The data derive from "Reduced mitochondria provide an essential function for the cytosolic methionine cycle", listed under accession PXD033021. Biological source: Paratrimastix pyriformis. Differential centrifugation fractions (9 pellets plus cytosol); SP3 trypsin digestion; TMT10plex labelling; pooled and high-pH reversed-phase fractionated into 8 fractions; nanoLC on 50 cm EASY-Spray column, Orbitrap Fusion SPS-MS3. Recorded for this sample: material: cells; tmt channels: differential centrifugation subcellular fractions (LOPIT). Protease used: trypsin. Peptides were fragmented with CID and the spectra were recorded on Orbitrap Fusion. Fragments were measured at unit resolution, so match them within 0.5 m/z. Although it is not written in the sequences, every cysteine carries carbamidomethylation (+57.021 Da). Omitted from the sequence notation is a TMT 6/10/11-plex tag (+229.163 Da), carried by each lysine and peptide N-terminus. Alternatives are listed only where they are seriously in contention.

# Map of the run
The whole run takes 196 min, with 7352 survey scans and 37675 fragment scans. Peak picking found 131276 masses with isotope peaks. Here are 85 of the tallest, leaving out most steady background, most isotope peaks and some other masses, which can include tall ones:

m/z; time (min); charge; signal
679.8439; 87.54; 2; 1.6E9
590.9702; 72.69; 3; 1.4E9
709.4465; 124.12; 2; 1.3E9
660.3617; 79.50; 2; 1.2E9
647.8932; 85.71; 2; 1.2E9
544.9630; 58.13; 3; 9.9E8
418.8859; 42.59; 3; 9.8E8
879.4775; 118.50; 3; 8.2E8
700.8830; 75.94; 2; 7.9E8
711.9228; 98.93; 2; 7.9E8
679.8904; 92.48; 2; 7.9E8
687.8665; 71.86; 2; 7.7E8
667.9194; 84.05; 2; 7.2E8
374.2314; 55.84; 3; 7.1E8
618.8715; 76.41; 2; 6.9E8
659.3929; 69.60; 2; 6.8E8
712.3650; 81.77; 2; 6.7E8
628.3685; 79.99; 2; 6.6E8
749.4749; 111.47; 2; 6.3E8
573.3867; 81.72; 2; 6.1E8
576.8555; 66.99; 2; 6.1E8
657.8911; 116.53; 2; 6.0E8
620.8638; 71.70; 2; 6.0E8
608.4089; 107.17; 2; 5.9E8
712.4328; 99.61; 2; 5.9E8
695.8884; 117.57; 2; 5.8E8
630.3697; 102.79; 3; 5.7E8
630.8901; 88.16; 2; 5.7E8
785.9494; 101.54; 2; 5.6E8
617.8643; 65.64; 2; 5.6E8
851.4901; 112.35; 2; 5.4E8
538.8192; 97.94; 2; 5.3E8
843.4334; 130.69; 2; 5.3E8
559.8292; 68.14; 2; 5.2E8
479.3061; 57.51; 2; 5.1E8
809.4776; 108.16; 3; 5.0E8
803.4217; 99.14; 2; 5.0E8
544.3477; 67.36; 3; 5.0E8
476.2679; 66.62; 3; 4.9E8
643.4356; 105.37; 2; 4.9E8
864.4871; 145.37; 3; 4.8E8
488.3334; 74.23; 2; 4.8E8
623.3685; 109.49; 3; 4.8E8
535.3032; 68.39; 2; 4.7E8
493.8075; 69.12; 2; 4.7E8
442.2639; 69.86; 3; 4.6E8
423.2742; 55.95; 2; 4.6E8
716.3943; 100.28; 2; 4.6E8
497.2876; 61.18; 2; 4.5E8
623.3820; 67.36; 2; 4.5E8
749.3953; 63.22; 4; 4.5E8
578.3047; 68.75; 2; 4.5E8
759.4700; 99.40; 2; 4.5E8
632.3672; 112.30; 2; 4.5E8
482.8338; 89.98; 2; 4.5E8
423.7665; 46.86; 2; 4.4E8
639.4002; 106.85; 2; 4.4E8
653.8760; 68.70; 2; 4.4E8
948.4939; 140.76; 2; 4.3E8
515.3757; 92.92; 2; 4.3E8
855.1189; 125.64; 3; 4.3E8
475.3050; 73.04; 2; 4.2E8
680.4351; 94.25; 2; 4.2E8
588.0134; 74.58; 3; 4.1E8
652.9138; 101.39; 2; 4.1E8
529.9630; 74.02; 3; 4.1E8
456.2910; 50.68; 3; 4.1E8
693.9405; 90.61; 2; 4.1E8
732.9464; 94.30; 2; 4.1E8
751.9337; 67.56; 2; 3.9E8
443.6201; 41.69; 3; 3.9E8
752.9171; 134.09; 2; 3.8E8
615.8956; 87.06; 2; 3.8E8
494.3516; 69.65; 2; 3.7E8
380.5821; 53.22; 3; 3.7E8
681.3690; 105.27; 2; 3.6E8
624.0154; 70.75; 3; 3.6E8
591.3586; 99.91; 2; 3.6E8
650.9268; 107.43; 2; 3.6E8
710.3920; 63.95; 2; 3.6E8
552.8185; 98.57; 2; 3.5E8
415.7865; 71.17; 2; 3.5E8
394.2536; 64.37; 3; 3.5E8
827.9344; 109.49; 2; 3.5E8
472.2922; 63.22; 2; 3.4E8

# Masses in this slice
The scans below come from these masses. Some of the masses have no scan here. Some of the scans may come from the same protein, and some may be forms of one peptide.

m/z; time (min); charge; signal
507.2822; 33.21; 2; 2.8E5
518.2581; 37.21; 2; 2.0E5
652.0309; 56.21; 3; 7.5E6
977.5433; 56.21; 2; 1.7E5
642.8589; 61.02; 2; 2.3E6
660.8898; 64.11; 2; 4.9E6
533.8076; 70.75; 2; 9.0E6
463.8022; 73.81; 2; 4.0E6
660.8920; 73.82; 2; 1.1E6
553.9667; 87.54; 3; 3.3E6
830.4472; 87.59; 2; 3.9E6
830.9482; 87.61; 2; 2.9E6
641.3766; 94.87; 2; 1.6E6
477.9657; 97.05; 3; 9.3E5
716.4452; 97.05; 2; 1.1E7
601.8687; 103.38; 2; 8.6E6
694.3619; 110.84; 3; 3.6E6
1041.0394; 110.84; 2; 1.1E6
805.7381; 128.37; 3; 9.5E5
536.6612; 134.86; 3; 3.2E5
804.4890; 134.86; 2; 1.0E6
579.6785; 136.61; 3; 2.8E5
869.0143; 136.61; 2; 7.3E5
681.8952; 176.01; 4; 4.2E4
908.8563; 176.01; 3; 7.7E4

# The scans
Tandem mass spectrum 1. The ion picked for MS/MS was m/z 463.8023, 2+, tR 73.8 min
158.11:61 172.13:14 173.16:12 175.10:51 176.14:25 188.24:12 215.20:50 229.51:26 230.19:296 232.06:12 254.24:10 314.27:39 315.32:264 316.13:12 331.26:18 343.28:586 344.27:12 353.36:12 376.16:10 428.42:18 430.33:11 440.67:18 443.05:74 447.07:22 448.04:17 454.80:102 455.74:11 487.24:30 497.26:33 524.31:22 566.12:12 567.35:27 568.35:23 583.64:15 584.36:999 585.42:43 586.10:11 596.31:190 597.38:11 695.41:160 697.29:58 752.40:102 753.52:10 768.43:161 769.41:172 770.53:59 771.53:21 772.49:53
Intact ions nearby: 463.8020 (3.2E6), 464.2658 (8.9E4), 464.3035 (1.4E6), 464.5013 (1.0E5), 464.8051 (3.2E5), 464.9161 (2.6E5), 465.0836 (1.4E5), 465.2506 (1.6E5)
Sequence: LPGVVGR
P(correct): 99%
Source protein: histidine kinase (PAPYR_5602, A0ABQ8UMS0)
Interpreted peaks:
158.11 → y1-NH3
175.10 → y1
315.32 → a1
343.28 → b1
454.80 → parent-H2O^2+
487.24 → y5
497.26 → b3
567.35 → y6-NH3
584.36 → y6
585.42 → y6 isotope
596.31 → b4
597.38 → b4 isotope
695.41 → b5
752.40 → b6
753.52 → b6 isotope

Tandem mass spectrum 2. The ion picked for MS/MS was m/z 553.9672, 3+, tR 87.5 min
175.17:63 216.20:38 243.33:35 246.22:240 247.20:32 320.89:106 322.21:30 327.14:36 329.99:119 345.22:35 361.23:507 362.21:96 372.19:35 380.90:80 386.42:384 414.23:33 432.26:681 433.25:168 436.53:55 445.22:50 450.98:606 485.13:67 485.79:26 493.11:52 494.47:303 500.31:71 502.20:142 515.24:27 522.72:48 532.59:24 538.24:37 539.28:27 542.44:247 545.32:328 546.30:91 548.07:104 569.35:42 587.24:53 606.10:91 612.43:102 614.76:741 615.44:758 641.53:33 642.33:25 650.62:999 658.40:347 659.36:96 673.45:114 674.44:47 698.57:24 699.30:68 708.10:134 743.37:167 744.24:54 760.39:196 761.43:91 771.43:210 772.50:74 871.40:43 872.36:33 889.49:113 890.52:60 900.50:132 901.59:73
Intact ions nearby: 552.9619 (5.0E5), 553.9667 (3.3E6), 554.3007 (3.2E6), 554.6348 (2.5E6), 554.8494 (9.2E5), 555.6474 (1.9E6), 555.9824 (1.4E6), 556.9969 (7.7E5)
Sequence: QAASALESQLADAR
P(correct): 99%
Source protein: Uncharacterized protein (PAPYR_6897, A0ABQ8UGV2)
Interpreted peaks:
175.17 → y1
246.22 → y2
361.23 → y3
362.21 → y3 isotope
380.90 → y7^2+
386.42 → b6^2+
414.23 → y4-H2O
432.26 → y4
433.25 → y4 isotope
445.22 → y8^2+
450.98 → b7^2+
494.47 → b8^2+
500.31 → b3
502.20 → y9^2+
545.32 → y5
546.30 → y5 isotope
548.07 → parent-H2O^3+
569.35 → b4-H2O
606.10 → b10-H2O^2+
614.76 → b10^2+
650.62 → b11^2+
658.40 → b5
659.36 → b5 isotope
673.45 → y6
674.44 → y6 isotope
708.10 → b12^2+
743.37 → b13^2+ or y7-NH3
760.39 → y7
761.43 → y7 isotope
771.43 → b6
772.50 → b6 isotope
889.49 → y8
890.52 → y8 isotope
900.50 → b7
901.59 → b7 isotope

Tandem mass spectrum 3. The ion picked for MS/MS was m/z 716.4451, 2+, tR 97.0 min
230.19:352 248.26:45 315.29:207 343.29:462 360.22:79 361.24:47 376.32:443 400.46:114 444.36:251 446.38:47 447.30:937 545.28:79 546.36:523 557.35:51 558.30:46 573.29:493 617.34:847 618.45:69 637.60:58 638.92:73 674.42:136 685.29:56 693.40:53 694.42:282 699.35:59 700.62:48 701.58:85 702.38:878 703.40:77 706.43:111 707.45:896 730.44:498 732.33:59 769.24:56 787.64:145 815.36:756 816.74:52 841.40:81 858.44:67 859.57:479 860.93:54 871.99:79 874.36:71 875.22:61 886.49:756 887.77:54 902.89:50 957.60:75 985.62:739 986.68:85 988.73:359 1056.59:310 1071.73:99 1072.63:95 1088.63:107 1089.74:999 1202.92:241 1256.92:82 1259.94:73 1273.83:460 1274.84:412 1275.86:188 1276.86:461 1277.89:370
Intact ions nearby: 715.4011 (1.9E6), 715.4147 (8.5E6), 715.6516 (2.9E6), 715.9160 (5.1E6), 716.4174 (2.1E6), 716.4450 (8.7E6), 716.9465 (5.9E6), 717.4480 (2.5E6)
Sequence: LTEEIAVAK
P(correct): 99%
Source protein: Uncharacterized protein (PAPYR_6897, A0ABQ8UGV2)
Interpreted peaks:
315.29 → a1
343.29 → b1
376.32 → y1
444.36 → b2
447.30 → y2
546.36 → y3
573.29 → b3
617.34 → y4
618.45 → y4 isotope
674.42 → a4
702.38 → b4
703.40 → b4 isotope
707.45 → parent-H2O^2+
730.44 → y5
815.36 → b5
858.44 → a6
859.57 → y6
886.49 → b6
957.60 → a7
985.62 → b7
986.68 → b7 isotope
988.73 → y7
1056.59 → b8
1089.74 → y8

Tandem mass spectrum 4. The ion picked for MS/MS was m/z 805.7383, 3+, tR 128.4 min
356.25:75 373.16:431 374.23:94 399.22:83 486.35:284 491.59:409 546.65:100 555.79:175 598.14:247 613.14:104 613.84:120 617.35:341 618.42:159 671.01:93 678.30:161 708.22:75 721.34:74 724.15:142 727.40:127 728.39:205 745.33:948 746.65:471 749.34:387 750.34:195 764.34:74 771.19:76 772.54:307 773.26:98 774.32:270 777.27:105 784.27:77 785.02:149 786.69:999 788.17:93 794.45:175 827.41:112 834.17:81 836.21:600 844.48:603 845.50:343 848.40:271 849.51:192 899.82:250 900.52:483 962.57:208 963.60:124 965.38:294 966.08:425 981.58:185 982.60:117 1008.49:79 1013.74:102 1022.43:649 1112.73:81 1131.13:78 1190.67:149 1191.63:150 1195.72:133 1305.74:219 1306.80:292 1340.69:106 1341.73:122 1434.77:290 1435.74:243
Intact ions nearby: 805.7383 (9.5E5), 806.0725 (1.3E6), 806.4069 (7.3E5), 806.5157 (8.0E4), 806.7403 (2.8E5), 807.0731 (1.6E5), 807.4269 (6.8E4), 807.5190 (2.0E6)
Sequence: DFWAVNLDDEHVQMLPTR
P(correct): 99%
Source protein: Histidine kinase (PAPYR_3615, A0ABQ8UM18)
Interpreted peaks:
356.25 → y3-NH3
373.16 → y3
374.23 → y3 isotope
486.35 → y4
491.59 → y8^2+
555.79 → y9^2+
613.14 → y10^2+
617.35 → y5
618.42 → y5 isotope
671.01 → y11^2+
678.30 → b3
721.34 → a4
727.40 → y12^2+ or y6-H2O
728.39 → y6-NH3
745.33 → y6
749.34 → b4
750.34 → b4 isotope
784.27 → y13^2+
786.69 → b11^2+
834.17 → y14^2+
836.21 → b12^2+
844.48 → y7
845.50 → y7 isotope
848.40 → b5
899.82 → b13^2+
962.57 → b6 or y16^2+
965.38 → b14^2+
981.58 → y8
982.60 → y8 isotope
1022.43 → b15^2+
1190.67 → b8
1305.74 → b9
1340.69 → y11
1434.77 → b10
1435.74 → b10 isotope

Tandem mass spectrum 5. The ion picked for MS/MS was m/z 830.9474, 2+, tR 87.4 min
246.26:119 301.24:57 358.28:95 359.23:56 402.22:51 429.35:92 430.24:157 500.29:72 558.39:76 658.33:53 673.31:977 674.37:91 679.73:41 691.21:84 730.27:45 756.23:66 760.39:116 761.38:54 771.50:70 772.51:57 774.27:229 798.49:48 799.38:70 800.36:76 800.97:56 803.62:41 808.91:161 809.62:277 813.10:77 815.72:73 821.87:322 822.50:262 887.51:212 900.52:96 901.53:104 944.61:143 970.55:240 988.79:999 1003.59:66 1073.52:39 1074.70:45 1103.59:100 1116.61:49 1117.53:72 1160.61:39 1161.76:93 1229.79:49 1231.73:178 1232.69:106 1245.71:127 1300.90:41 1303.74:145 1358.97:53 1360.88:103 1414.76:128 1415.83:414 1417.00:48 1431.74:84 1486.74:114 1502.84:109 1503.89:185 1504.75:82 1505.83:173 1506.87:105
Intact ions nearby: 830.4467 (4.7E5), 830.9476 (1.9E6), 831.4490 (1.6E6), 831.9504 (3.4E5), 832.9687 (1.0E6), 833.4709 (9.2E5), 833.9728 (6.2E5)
Compared with scan 2, the neutral mass is about 1.00 Da heavier. The peaks in common include scan 2's b3, b5, b6, b7 and y2.
Sequence: QAASALESQ[Deamidated]LADAR
P(correct): 90%
Source protein: Uncharacterized protein (PAPYR_6897, A0ABQ8UGV2)
Interpreted peaks:
246.26 → y2
358.28 → b1
429.35 → b2
500.29 → b3
658.33 → b5
771.50 → b6
821.87 → parent-H2O^2+
900.52 → b7
970.55 → b8-NH3
1003.59 → y9
1074.70 → y10
1116.61 → b9
1161.76 → y11
1229.79 → b10
1232.69 → y12
1300.90 → b11
1303.74 → y13
1415.83 → b12
1417.00 → b12 isotope
1486.74 → b13

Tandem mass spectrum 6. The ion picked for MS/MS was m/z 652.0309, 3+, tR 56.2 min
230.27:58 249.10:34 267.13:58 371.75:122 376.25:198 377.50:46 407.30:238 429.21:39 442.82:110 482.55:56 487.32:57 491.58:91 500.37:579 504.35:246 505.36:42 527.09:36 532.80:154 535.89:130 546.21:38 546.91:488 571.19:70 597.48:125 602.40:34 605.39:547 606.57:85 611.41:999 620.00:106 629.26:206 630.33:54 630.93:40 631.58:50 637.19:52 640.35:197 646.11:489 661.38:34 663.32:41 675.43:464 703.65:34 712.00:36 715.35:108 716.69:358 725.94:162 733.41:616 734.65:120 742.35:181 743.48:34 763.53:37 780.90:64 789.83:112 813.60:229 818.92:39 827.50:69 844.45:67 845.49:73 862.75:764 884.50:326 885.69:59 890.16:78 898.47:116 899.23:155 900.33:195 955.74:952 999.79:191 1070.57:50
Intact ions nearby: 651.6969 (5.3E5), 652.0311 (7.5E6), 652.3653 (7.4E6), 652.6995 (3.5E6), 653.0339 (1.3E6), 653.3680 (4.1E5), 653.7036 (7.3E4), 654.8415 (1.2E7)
Sequence: AQAELAAAHEQTQK
P(correct): 99%
Source protein: Uncharacterized protein (PAPYR_6897, A0ABQ8UGV2)
Interpreted peaks:
371.75 → b5^2+
376.25 → y1
407.30 → b6^2+
429.21 → b2
442.82 → b7^2+ or y10^3+
487.32 → y2-NH3
500.37 → b3
504.35 → y2
505.36 → y2 isotope
535.89 → y7^2+
546.91 → b9^2+
605.39 → y3
606.57 → y3 isotope
611.41 → b10^2+
629.26 → b4
630.33 → b4 isotope
646.11 → parent-H2O^3+
663.32 → y10^2+
675.43 → b11^2+
715.35 → y4-H2O
725.94 → b12^2+
733.41 → y4
742.35 → b5
743.48 → b5 isotope
763.53 → y12^2+
789.83 → b13^2+
813.60 → b6
827.50 → y13^2+
844.45 → y5-H2O
845.49 → y5-NH3
862.75 → y5
884.50 → b7
885.69 → b7 isotope
955.74 → b8
999.79 → y6
1070.57 → y7

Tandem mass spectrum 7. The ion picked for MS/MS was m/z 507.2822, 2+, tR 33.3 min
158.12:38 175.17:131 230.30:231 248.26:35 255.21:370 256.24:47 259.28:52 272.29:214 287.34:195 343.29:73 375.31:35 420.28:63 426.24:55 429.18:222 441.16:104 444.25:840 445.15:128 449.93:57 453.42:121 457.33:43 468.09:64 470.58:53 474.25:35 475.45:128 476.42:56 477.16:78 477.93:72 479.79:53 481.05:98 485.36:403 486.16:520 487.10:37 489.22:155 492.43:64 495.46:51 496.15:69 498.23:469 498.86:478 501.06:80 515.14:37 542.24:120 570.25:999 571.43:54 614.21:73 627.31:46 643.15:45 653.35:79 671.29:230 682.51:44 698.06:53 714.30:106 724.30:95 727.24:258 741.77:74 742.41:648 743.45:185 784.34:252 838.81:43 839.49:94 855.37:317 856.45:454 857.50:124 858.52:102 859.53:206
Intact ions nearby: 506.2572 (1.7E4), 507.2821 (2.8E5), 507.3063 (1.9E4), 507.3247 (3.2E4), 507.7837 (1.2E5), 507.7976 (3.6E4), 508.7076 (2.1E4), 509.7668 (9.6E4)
Sequence: GPGETAPR
P(correct): 90%
Source protein: histidine kinase (PAPYR_5602, A0ABQ8UMS0)
Interpreted peaks:
158.12 → y1-NH3
175.17 → y1
259.28 → a1
272.29 → y2
287.34 → b1 or y5^2+
343.29 → y3
426.24 → y4-H2O
441.16 → b3
444.25 → y4
445.15 → y4 isotope
498.23 → parent-H2O^2+
570.25 → b4
571.43 → b4 isotope
653.35 → b5-H2O
671.29 → b5
724.30 → b6-H2O
727.24 → y7
742.41 → b6
743.45 → b6 isotope
839.49 → b7

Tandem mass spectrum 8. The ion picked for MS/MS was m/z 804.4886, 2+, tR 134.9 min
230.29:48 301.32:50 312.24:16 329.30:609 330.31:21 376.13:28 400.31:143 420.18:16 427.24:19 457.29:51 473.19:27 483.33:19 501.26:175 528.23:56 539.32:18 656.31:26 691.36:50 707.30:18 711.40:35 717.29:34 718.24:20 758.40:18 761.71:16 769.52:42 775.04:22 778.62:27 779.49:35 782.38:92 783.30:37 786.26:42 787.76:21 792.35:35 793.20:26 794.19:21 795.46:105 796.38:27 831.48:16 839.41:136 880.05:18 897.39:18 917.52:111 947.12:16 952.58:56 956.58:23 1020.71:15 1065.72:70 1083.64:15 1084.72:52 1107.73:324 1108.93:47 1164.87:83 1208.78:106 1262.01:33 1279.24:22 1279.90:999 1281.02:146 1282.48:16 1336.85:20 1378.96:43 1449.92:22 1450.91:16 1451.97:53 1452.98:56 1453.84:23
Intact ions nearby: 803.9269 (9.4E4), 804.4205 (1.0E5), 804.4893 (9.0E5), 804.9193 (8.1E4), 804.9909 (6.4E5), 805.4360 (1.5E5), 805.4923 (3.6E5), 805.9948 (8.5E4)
Sequence: VATPLQILVDGPR
P(correct): 99%
Source protein: Histidine kinase (PAPYR_3615, A0ABQ8UM18)
Interpreted peaks:
301.32 → a1
329.30 → y3 or b1
400.31 → b2
483.33 → b3-H2O
501.26 → b3
656.31 → y6
711.40 → b5
769.52 → y7
795.46 → parent-H2O^2+
839.41 → b6
952.58 → b7
1065.72 → b8
1107.73 → y10
1164.87 → b9
1208.78 → y11
1279.90 → y12 or b10
1336.85 → b11

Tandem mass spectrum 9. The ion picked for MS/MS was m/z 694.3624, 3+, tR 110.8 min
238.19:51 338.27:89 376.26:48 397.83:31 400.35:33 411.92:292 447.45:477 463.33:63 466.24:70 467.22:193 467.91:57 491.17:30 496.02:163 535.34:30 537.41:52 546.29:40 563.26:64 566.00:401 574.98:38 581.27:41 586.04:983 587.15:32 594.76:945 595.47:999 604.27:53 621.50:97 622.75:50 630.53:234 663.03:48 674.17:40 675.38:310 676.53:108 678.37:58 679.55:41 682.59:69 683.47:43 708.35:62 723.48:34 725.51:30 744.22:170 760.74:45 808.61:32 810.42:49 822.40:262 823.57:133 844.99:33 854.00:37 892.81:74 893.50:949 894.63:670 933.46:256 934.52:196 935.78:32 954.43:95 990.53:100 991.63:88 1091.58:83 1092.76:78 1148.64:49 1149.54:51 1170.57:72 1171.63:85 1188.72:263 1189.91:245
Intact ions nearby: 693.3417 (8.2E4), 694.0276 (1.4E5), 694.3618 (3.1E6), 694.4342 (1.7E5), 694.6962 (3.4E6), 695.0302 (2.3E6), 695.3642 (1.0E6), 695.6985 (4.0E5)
Sequence: TCLAFAPTGPQLEQYR
P(correct): 99%
Source protein: histidine kinase (PAPYR_5602, A0ABQ8UMS0)
Interpreted peaks:
338.27 → y2
411.92 → b5^2+
447.45 → b6^2+
463.33 → a2
466.24 → y3
467.22 → y7^2+
491.17 → b2
496.02 → y8^2+
566.00 → b9-H2O^2+
574.98 → b9^2+
586.04 → y10-H2O^2+
594.76 → y10^2+
604.27 → b3
621.50 → y11-H2O^2+
630.53 → y11^2+
675.38 → b4
676.53 → b4 isotope
678.37 → b11-H2O^2+
708.35 → y5
744.22 → b12^2+
808.61 → b13^2+
822.40 → b5
823.57 → b5 isotope
893.50 → b6
894.63 → b6 isotope
933.46 → y7
934.52 → y7 isotope
954.43 → b15^2+
990.53 → y8 or b7
1091.58 → y9 or b8
1148.64 → b9
1170.57 → y10-H2O
1171.63 → y10-NH3
1188.72 → y10
1189.91 → y10 isotope

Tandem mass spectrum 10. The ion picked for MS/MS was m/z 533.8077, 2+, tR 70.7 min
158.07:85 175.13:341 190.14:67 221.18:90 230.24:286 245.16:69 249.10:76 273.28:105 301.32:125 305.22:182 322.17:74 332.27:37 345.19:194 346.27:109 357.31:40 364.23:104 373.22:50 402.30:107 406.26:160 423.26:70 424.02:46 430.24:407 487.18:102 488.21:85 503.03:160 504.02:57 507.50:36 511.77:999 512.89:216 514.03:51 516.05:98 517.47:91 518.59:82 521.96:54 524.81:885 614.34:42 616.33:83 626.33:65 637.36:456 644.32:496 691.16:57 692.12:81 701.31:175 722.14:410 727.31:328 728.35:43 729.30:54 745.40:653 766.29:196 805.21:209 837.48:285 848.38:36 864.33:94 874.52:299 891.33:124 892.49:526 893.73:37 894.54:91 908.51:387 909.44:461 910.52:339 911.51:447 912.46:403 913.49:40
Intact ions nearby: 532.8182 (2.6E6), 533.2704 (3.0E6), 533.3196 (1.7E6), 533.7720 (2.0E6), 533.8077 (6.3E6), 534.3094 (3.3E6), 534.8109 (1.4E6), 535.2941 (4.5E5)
Sequence: AETITFR
P(correct): 80%
Source protein: Uncharacterized protein (PAPYR_6897, A0ABQ8UGV2), if the peptide is right
Interpreted peaks:
158.07 → y1-NH3
175.13 → y1
273.28 → a1
301.32 → b1
305.22 → y2-NH3
322.17 → y2
402.30 → a2
406.26 → y3-NH3
423.26 → y3
430.24 → b2
524.81 → parent-H2O^2+
616.33 → a4
626.33 → b4-H2O
637.36 → y5
644.32 → b4
745.40 → b5
766.29 → y6
874.52 → b6-H2O
892.49 → b6

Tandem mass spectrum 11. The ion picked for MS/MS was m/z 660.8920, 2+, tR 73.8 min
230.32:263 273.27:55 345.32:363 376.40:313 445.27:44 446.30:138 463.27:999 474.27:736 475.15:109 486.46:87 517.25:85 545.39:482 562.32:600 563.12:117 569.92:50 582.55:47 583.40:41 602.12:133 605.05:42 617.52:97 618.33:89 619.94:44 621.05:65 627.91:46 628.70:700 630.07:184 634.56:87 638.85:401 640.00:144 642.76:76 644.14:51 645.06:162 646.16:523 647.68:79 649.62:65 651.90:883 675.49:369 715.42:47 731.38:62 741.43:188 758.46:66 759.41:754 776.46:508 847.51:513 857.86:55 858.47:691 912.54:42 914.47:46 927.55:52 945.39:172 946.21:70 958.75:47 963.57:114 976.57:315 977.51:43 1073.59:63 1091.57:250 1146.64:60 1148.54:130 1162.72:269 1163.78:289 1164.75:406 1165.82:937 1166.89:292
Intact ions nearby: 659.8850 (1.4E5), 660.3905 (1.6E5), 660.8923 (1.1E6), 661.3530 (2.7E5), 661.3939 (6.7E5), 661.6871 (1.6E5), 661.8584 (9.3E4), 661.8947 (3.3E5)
Sequence: DEATLVSK
P(correct): 99%
Source protein: Histidine kinase (PAPYR_3615, A0ABQ8UM18)
Interpreted peaks:
345.32 → b1
376.40 → y1
445.27 → y2-H2O
446.30 → a2 or y2-NH3
463.27 → y2
474.27 → b2
475.15 → b2 isotope
517.25 → a3
545.39 → b3 or y3-NH3
562.32 → y3
651.90 → parent-H2O^2+
675.49 → y4
731.38 → a5
741.43 → b5-H2O
758.46 → y5-H2O
759.41 → b5
776.46 → y5
847.51 → y6
858.47 → b6
927.55 → b7-H2O
945.39 → b7
946.21 → b7 isotope
976.57 → y7
977.51 → y7 isotope

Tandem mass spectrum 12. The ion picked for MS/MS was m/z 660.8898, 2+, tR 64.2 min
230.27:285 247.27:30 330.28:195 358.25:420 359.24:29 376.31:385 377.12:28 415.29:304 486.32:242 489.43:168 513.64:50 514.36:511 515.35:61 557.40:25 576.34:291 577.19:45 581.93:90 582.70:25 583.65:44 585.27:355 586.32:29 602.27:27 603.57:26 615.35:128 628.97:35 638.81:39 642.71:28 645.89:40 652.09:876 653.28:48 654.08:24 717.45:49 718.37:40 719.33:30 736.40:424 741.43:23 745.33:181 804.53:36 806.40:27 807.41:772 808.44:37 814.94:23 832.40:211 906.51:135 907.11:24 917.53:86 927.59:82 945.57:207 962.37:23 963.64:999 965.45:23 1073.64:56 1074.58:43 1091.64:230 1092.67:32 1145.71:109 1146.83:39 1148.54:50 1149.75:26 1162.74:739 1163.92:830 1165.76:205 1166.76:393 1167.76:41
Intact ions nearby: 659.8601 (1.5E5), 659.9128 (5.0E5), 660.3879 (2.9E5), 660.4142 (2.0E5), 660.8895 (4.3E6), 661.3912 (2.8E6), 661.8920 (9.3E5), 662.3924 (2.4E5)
Sequence: QGVACSLK
P(correct): 99%
Source protein: histidine kinase (PAPYR_5602, A0ABQ8UMS0)
Interpreted peaks:
330.28 → a1
358.25 → b1
376.31 → y1
377.12 → y1 isotope
415.29 → b2
486.32 → a3
489.43 → y2
514.36 → b3
515.35 → b3 isotope
557.40 → a4
576.34 → y3
577.19 → y3 isotope
585.27 → b4
586.32 → b4 isotope
652.09 → parent-H2O^2+
717.45 → a5
736.40 → y4
745.33 → b5
807.41 → y5
808.44 → y5 isotope
832.40 → b6
906.51 → y6
917.53 → a7
927.59 → b7-H2O
945.57 → b7 or y7-H2O
963.64 → y7

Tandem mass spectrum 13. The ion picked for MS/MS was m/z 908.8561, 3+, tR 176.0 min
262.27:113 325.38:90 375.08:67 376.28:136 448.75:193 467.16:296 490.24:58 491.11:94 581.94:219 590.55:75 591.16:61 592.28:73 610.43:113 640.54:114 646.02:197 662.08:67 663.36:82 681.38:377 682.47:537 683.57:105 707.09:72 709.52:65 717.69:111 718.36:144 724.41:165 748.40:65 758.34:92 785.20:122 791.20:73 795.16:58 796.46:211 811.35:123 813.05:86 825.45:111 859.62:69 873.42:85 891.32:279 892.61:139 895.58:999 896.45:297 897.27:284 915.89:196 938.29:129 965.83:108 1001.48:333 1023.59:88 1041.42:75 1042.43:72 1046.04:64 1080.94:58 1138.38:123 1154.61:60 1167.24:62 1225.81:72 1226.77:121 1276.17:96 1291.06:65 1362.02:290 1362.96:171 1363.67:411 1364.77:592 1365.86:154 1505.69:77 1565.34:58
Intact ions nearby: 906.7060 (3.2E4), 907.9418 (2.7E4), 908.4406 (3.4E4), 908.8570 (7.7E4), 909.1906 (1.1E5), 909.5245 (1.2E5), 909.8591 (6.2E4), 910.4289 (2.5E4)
Sequence: VALLGLVPGLGAAPGAEALTYADLSR
P(correct): 99%
Source protein: histidine kinase (PAPYR_5602, A0ABQ8UMS0)
Interpreted peaks:
262.27 → y2
375.08 → y3
490.24 → y4
581.94 → b10^2+
610.43 → b11^2+
646.02 → b12^2+
681.38 → b13^2+
682.47 → y13^2+
718.36 → y14^2+
724.41 → y6
758.34 → b15^2+
785.20 → b16-H2O^2+
796.46 → b6
825.45 → y7
895.58 → b7
896.45 → b7 isotope
915.89 → y19^2+
938.29 → y8
1001.48 → b20^2+
1138.38 → y10
1276.17 → b25^2+
1362.02 → b13
1362.96 → b13 isotope
1363.67 → y13
1505.69 → y15

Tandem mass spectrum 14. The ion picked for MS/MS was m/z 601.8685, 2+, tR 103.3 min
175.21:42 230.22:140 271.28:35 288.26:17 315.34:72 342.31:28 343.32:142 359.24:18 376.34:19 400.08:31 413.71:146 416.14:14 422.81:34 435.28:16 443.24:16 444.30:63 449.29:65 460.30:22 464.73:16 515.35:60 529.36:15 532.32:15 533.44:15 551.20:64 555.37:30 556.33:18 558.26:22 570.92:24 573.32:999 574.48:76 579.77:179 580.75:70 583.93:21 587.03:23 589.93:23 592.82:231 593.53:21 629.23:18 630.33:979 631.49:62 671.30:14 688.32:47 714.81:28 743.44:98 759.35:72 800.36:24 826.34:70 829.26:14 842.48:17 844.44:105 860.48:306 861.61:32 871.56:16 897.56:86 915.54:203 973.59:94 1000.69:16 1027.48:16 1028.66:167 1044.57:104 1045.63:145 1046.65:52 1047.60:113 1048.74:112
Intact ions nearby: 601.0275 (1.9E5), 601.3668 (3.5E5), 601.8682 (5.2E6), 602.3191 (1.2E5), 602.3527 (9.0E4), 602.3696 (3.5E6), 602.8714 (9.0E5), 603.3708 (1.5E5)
Sequence: LTADLTALR
P(correct): 99%
Source protein: Uncharacterized protein (PAPYR_6897, A0ABQ8UGV2)
Interpreted peaks:
175.21 → y1
315.34 → a1
343.32 → b1
359.24 → y3
444.30 → b2
460.30 → y4
515.35 → b3
555.37 → y5-H2O
573.32 → y5
574.48 → y5 isotope
592.82 → parent-H2O^2+
630.33 → b4
631.49 → b4 isotope
688.32 → y6
743.44 → b5
759.35 → y7
844.44 → b6
860.48 → y8
861.61 → y8 isotope
897.56 → b7-H2O
915.54 → b7
1028.66 → b8

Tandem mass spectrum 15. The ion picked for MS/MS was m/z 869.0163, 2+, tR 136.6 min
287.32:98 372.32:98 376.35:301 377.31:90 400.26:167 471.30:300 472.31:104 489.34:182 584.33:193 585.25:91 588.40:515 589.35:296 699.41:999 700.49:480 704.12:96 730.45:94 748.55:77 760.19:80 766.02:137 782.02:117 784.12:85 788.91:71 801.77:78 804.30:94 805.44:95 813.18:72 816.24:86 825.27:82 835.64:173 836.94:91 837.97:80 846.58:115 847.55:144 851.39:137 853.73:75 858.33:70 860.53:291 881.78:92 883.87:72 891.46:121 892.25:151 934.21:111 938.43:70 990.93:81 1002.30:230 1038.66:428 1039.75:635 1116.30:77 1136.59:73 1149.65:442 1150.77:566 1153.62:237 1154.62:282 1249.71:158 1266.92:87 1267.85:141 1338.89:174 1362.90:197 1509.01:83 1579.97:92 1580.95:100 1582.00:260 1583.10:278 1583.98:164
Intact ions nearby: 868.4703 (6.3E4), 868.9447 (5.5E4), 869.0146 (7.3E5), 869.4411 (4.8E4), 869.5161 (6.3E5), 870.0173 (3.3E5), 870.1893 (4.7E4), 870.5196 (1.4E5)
Sequence: GLAIDFSTDVLK
P(correct): 99%
Source protein: Histidine kinase (PAPYR_3615, A0ABQ8UM18)
Interpreted peaks:
287.32 → b1
372.32 → a2
376.35 → y1
377.31 → y1 isotope
400.26 → b2
471.30 → b3
489.34 → y2
584.33 → b4
585.25 → b4 isotope
588.40 → y3
699.41 → b5
700.49 → b5 isotope
846.58 → b6
891.46 → y6
1038.66 → y7
1136.59 → y8-NH3
1149.65 → b9
1153.62 → y8
1249.71 → y9-NH3

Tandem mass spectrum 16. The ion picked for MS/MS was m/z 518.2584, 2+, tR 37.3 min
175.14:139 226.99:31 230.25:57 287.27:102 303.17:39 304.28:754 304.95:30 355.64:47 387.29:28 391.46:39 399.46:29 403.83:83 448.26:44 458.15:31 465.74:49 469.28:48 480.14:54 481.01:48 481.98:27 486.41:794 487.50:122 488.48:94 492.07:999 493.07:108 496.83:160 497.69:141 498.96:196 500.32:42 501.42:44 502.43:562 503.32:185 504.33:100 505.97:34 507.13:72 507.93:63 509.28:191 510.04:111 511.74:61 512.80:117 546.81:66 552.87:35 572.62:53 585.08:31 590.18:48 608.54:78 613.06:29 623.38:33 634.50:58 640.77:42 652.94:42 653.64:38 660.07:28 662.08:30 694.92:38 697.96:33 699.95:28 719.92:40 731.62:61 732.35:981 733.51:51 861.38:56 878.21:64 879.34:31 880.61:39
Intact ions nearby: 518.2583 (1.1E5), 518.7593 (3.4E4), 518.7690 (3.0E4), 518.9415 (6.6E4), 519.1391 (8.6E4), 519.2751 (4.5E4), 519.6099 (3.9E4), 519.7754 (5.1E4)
Sequence: not identified

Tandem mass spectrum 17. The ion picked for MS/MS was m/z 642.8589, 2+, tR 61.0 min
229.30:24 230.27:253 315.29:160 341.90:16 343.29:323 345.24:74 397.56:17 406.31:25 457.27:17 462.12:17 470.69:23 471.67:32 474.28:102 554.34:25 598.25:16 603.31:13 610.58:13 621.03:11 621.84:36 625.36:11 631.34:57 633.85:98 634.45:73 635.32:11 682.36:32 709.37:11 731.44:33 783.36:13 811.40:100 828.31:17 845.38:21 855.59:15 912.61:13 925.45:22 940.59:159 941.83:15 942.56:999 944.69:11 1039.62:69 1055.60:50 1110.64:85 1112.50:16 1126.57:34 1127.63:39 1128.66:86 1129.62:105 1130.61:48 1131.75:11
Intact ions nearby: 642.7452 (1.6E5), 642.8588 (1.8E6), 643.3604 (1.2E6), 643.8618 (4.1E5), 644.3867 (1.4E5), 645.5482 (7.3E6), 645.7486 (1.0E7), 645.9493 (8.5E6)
Sequence: LPNQEEVAR
P(correct): 99%
Source protein: Histidine kinase (PAPYR_3615, A0ABQ8UM18)
Interpreted peaks:
315.29 → a1
343.29 → b1
345.24 → y3
471.67 → y8^2+
474.28 → y4
554.34 → b3
633.85 → parent-H2O^2+
682.36 → b4
731.44 → y6
811.40 → b5
845.38 → y7
925.45 → y8-NH3
940.59 → b6
942.56 → y8
1039.62 → b7
1110.64 → b8

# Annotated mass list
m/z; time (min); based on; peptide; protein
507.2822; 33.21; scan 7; GPGETAPR; histidine kinase (A0ABQ8UMS0)
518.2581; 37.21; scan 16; unassigned; -
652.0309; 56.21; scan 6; AQAELAAAHEQTQK; Uncharacterized protein (A0ABQ8UGV2)
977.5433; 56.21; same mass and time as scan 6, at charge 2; AQAELAAAHEQTQK; Uncharacterized protein (A0ABQ8UGV2)
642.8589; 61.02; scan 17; LPNQEEVAR; Histidine kinase (A0ABQ8UM18)
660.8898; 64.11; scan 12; QGVACSLK; histidine kinase (A0ABQ8UMS0)
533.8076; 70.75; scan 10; AETITFR (uncertain); Uncharacterized protein (A0ABQ8UGV2), if the peptide is right
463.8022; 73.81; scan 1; LPGVVGR; histidine kinase (A0ABQ8UMS0)
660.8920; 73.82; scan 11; DEATLVSK; Histidine kinase (A0ABQ8UM18)
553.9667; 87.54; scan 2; QAASALESQLADAR; Uncharacterized protein (A0ABQ8UGV2)
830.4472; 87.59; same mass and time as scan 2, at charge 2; QAASALESQLADAR; Uncharacterized protein (A0ABQ8UGV2)
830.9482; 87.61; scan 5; QAASALESQ[Deamidated]LADAR; Uncharacterized protein (A0ABQ8UGV2)
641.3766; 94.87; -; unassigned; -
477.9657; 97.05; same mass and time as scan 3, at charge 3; LTEEIAVAK; Uncharacterized protein (A0ABQ8UGV2)
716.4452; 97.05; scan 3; LTEEIAVAK; Uncharacterized protein (A0ABQ8UGV2)
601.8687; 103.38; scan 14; LTADLTALR; Uncharacterized protein (A0ABQ8UGV2)
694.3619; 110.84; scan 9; TCLAFAPTGPQLEQYR; histidine kinase (A0ABQ8UMS0)
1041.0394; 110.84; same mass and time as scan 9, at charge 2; TCLAFAPTGPQLEQYR; histidine kinase (A0ABQ8UMS0)
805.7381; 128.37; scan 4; DFWAVNLDDEHVQMLPTR; Histidine kinase (A0ABQ8UM18)
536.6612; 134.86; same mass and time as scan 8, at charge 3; VATPLQILVDGPR; Histidine kinase (A0ABQ8UM18)
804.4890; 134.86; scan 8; VATPLQILVDGPR; Histidine kinase (A0ABQ8UM18)
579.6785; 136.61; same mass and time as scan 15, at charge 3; GLAIDFSTDVLK; Histidine kinase (A0ABQ8UM18)
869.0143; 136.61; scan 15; GLAIDFSTDVLK; Histidine kinase (A0ABQ8UM18)
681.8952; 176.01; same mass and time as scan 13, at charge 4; VALLGLVPGLGAAPGAEALTYADLSR; histidine kinase (A0ABQ8UMS0)
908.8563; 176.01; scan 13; VALLGLVPGLGAAPGAEALTYADLSR; histidine kinase (A0ABQ8UMS0)

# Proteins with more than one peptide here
- Scans 1, 7, 9, 12 and 13: 5 peptides of histidine kinase (PAPYR_5602, A0ABQ8UMS0). These scans cover residues 420-426, 622-629, 869-884, 898-905 and 1936-1961 of its 5354 residues.
- Scans 2, 3, 5, 6 and 14: 4 peptides of Uncharacterized protein (PAPYR_6897, A0ABQ8UGV2). These scans cover residues 1454-1462, 1662-1675, 1787-1800 and 2057-2065 of its 2137 residues. Scan 10 may belong here too.
- Scans 4, 8, 11, 15 and 17: 5 peptides of Histidine kinase (PAPYR_3615, A0ABQ8UM18). These scans cover residues 332-340, 417-428, 748-773 and 1040-1052 of its 1220 residues.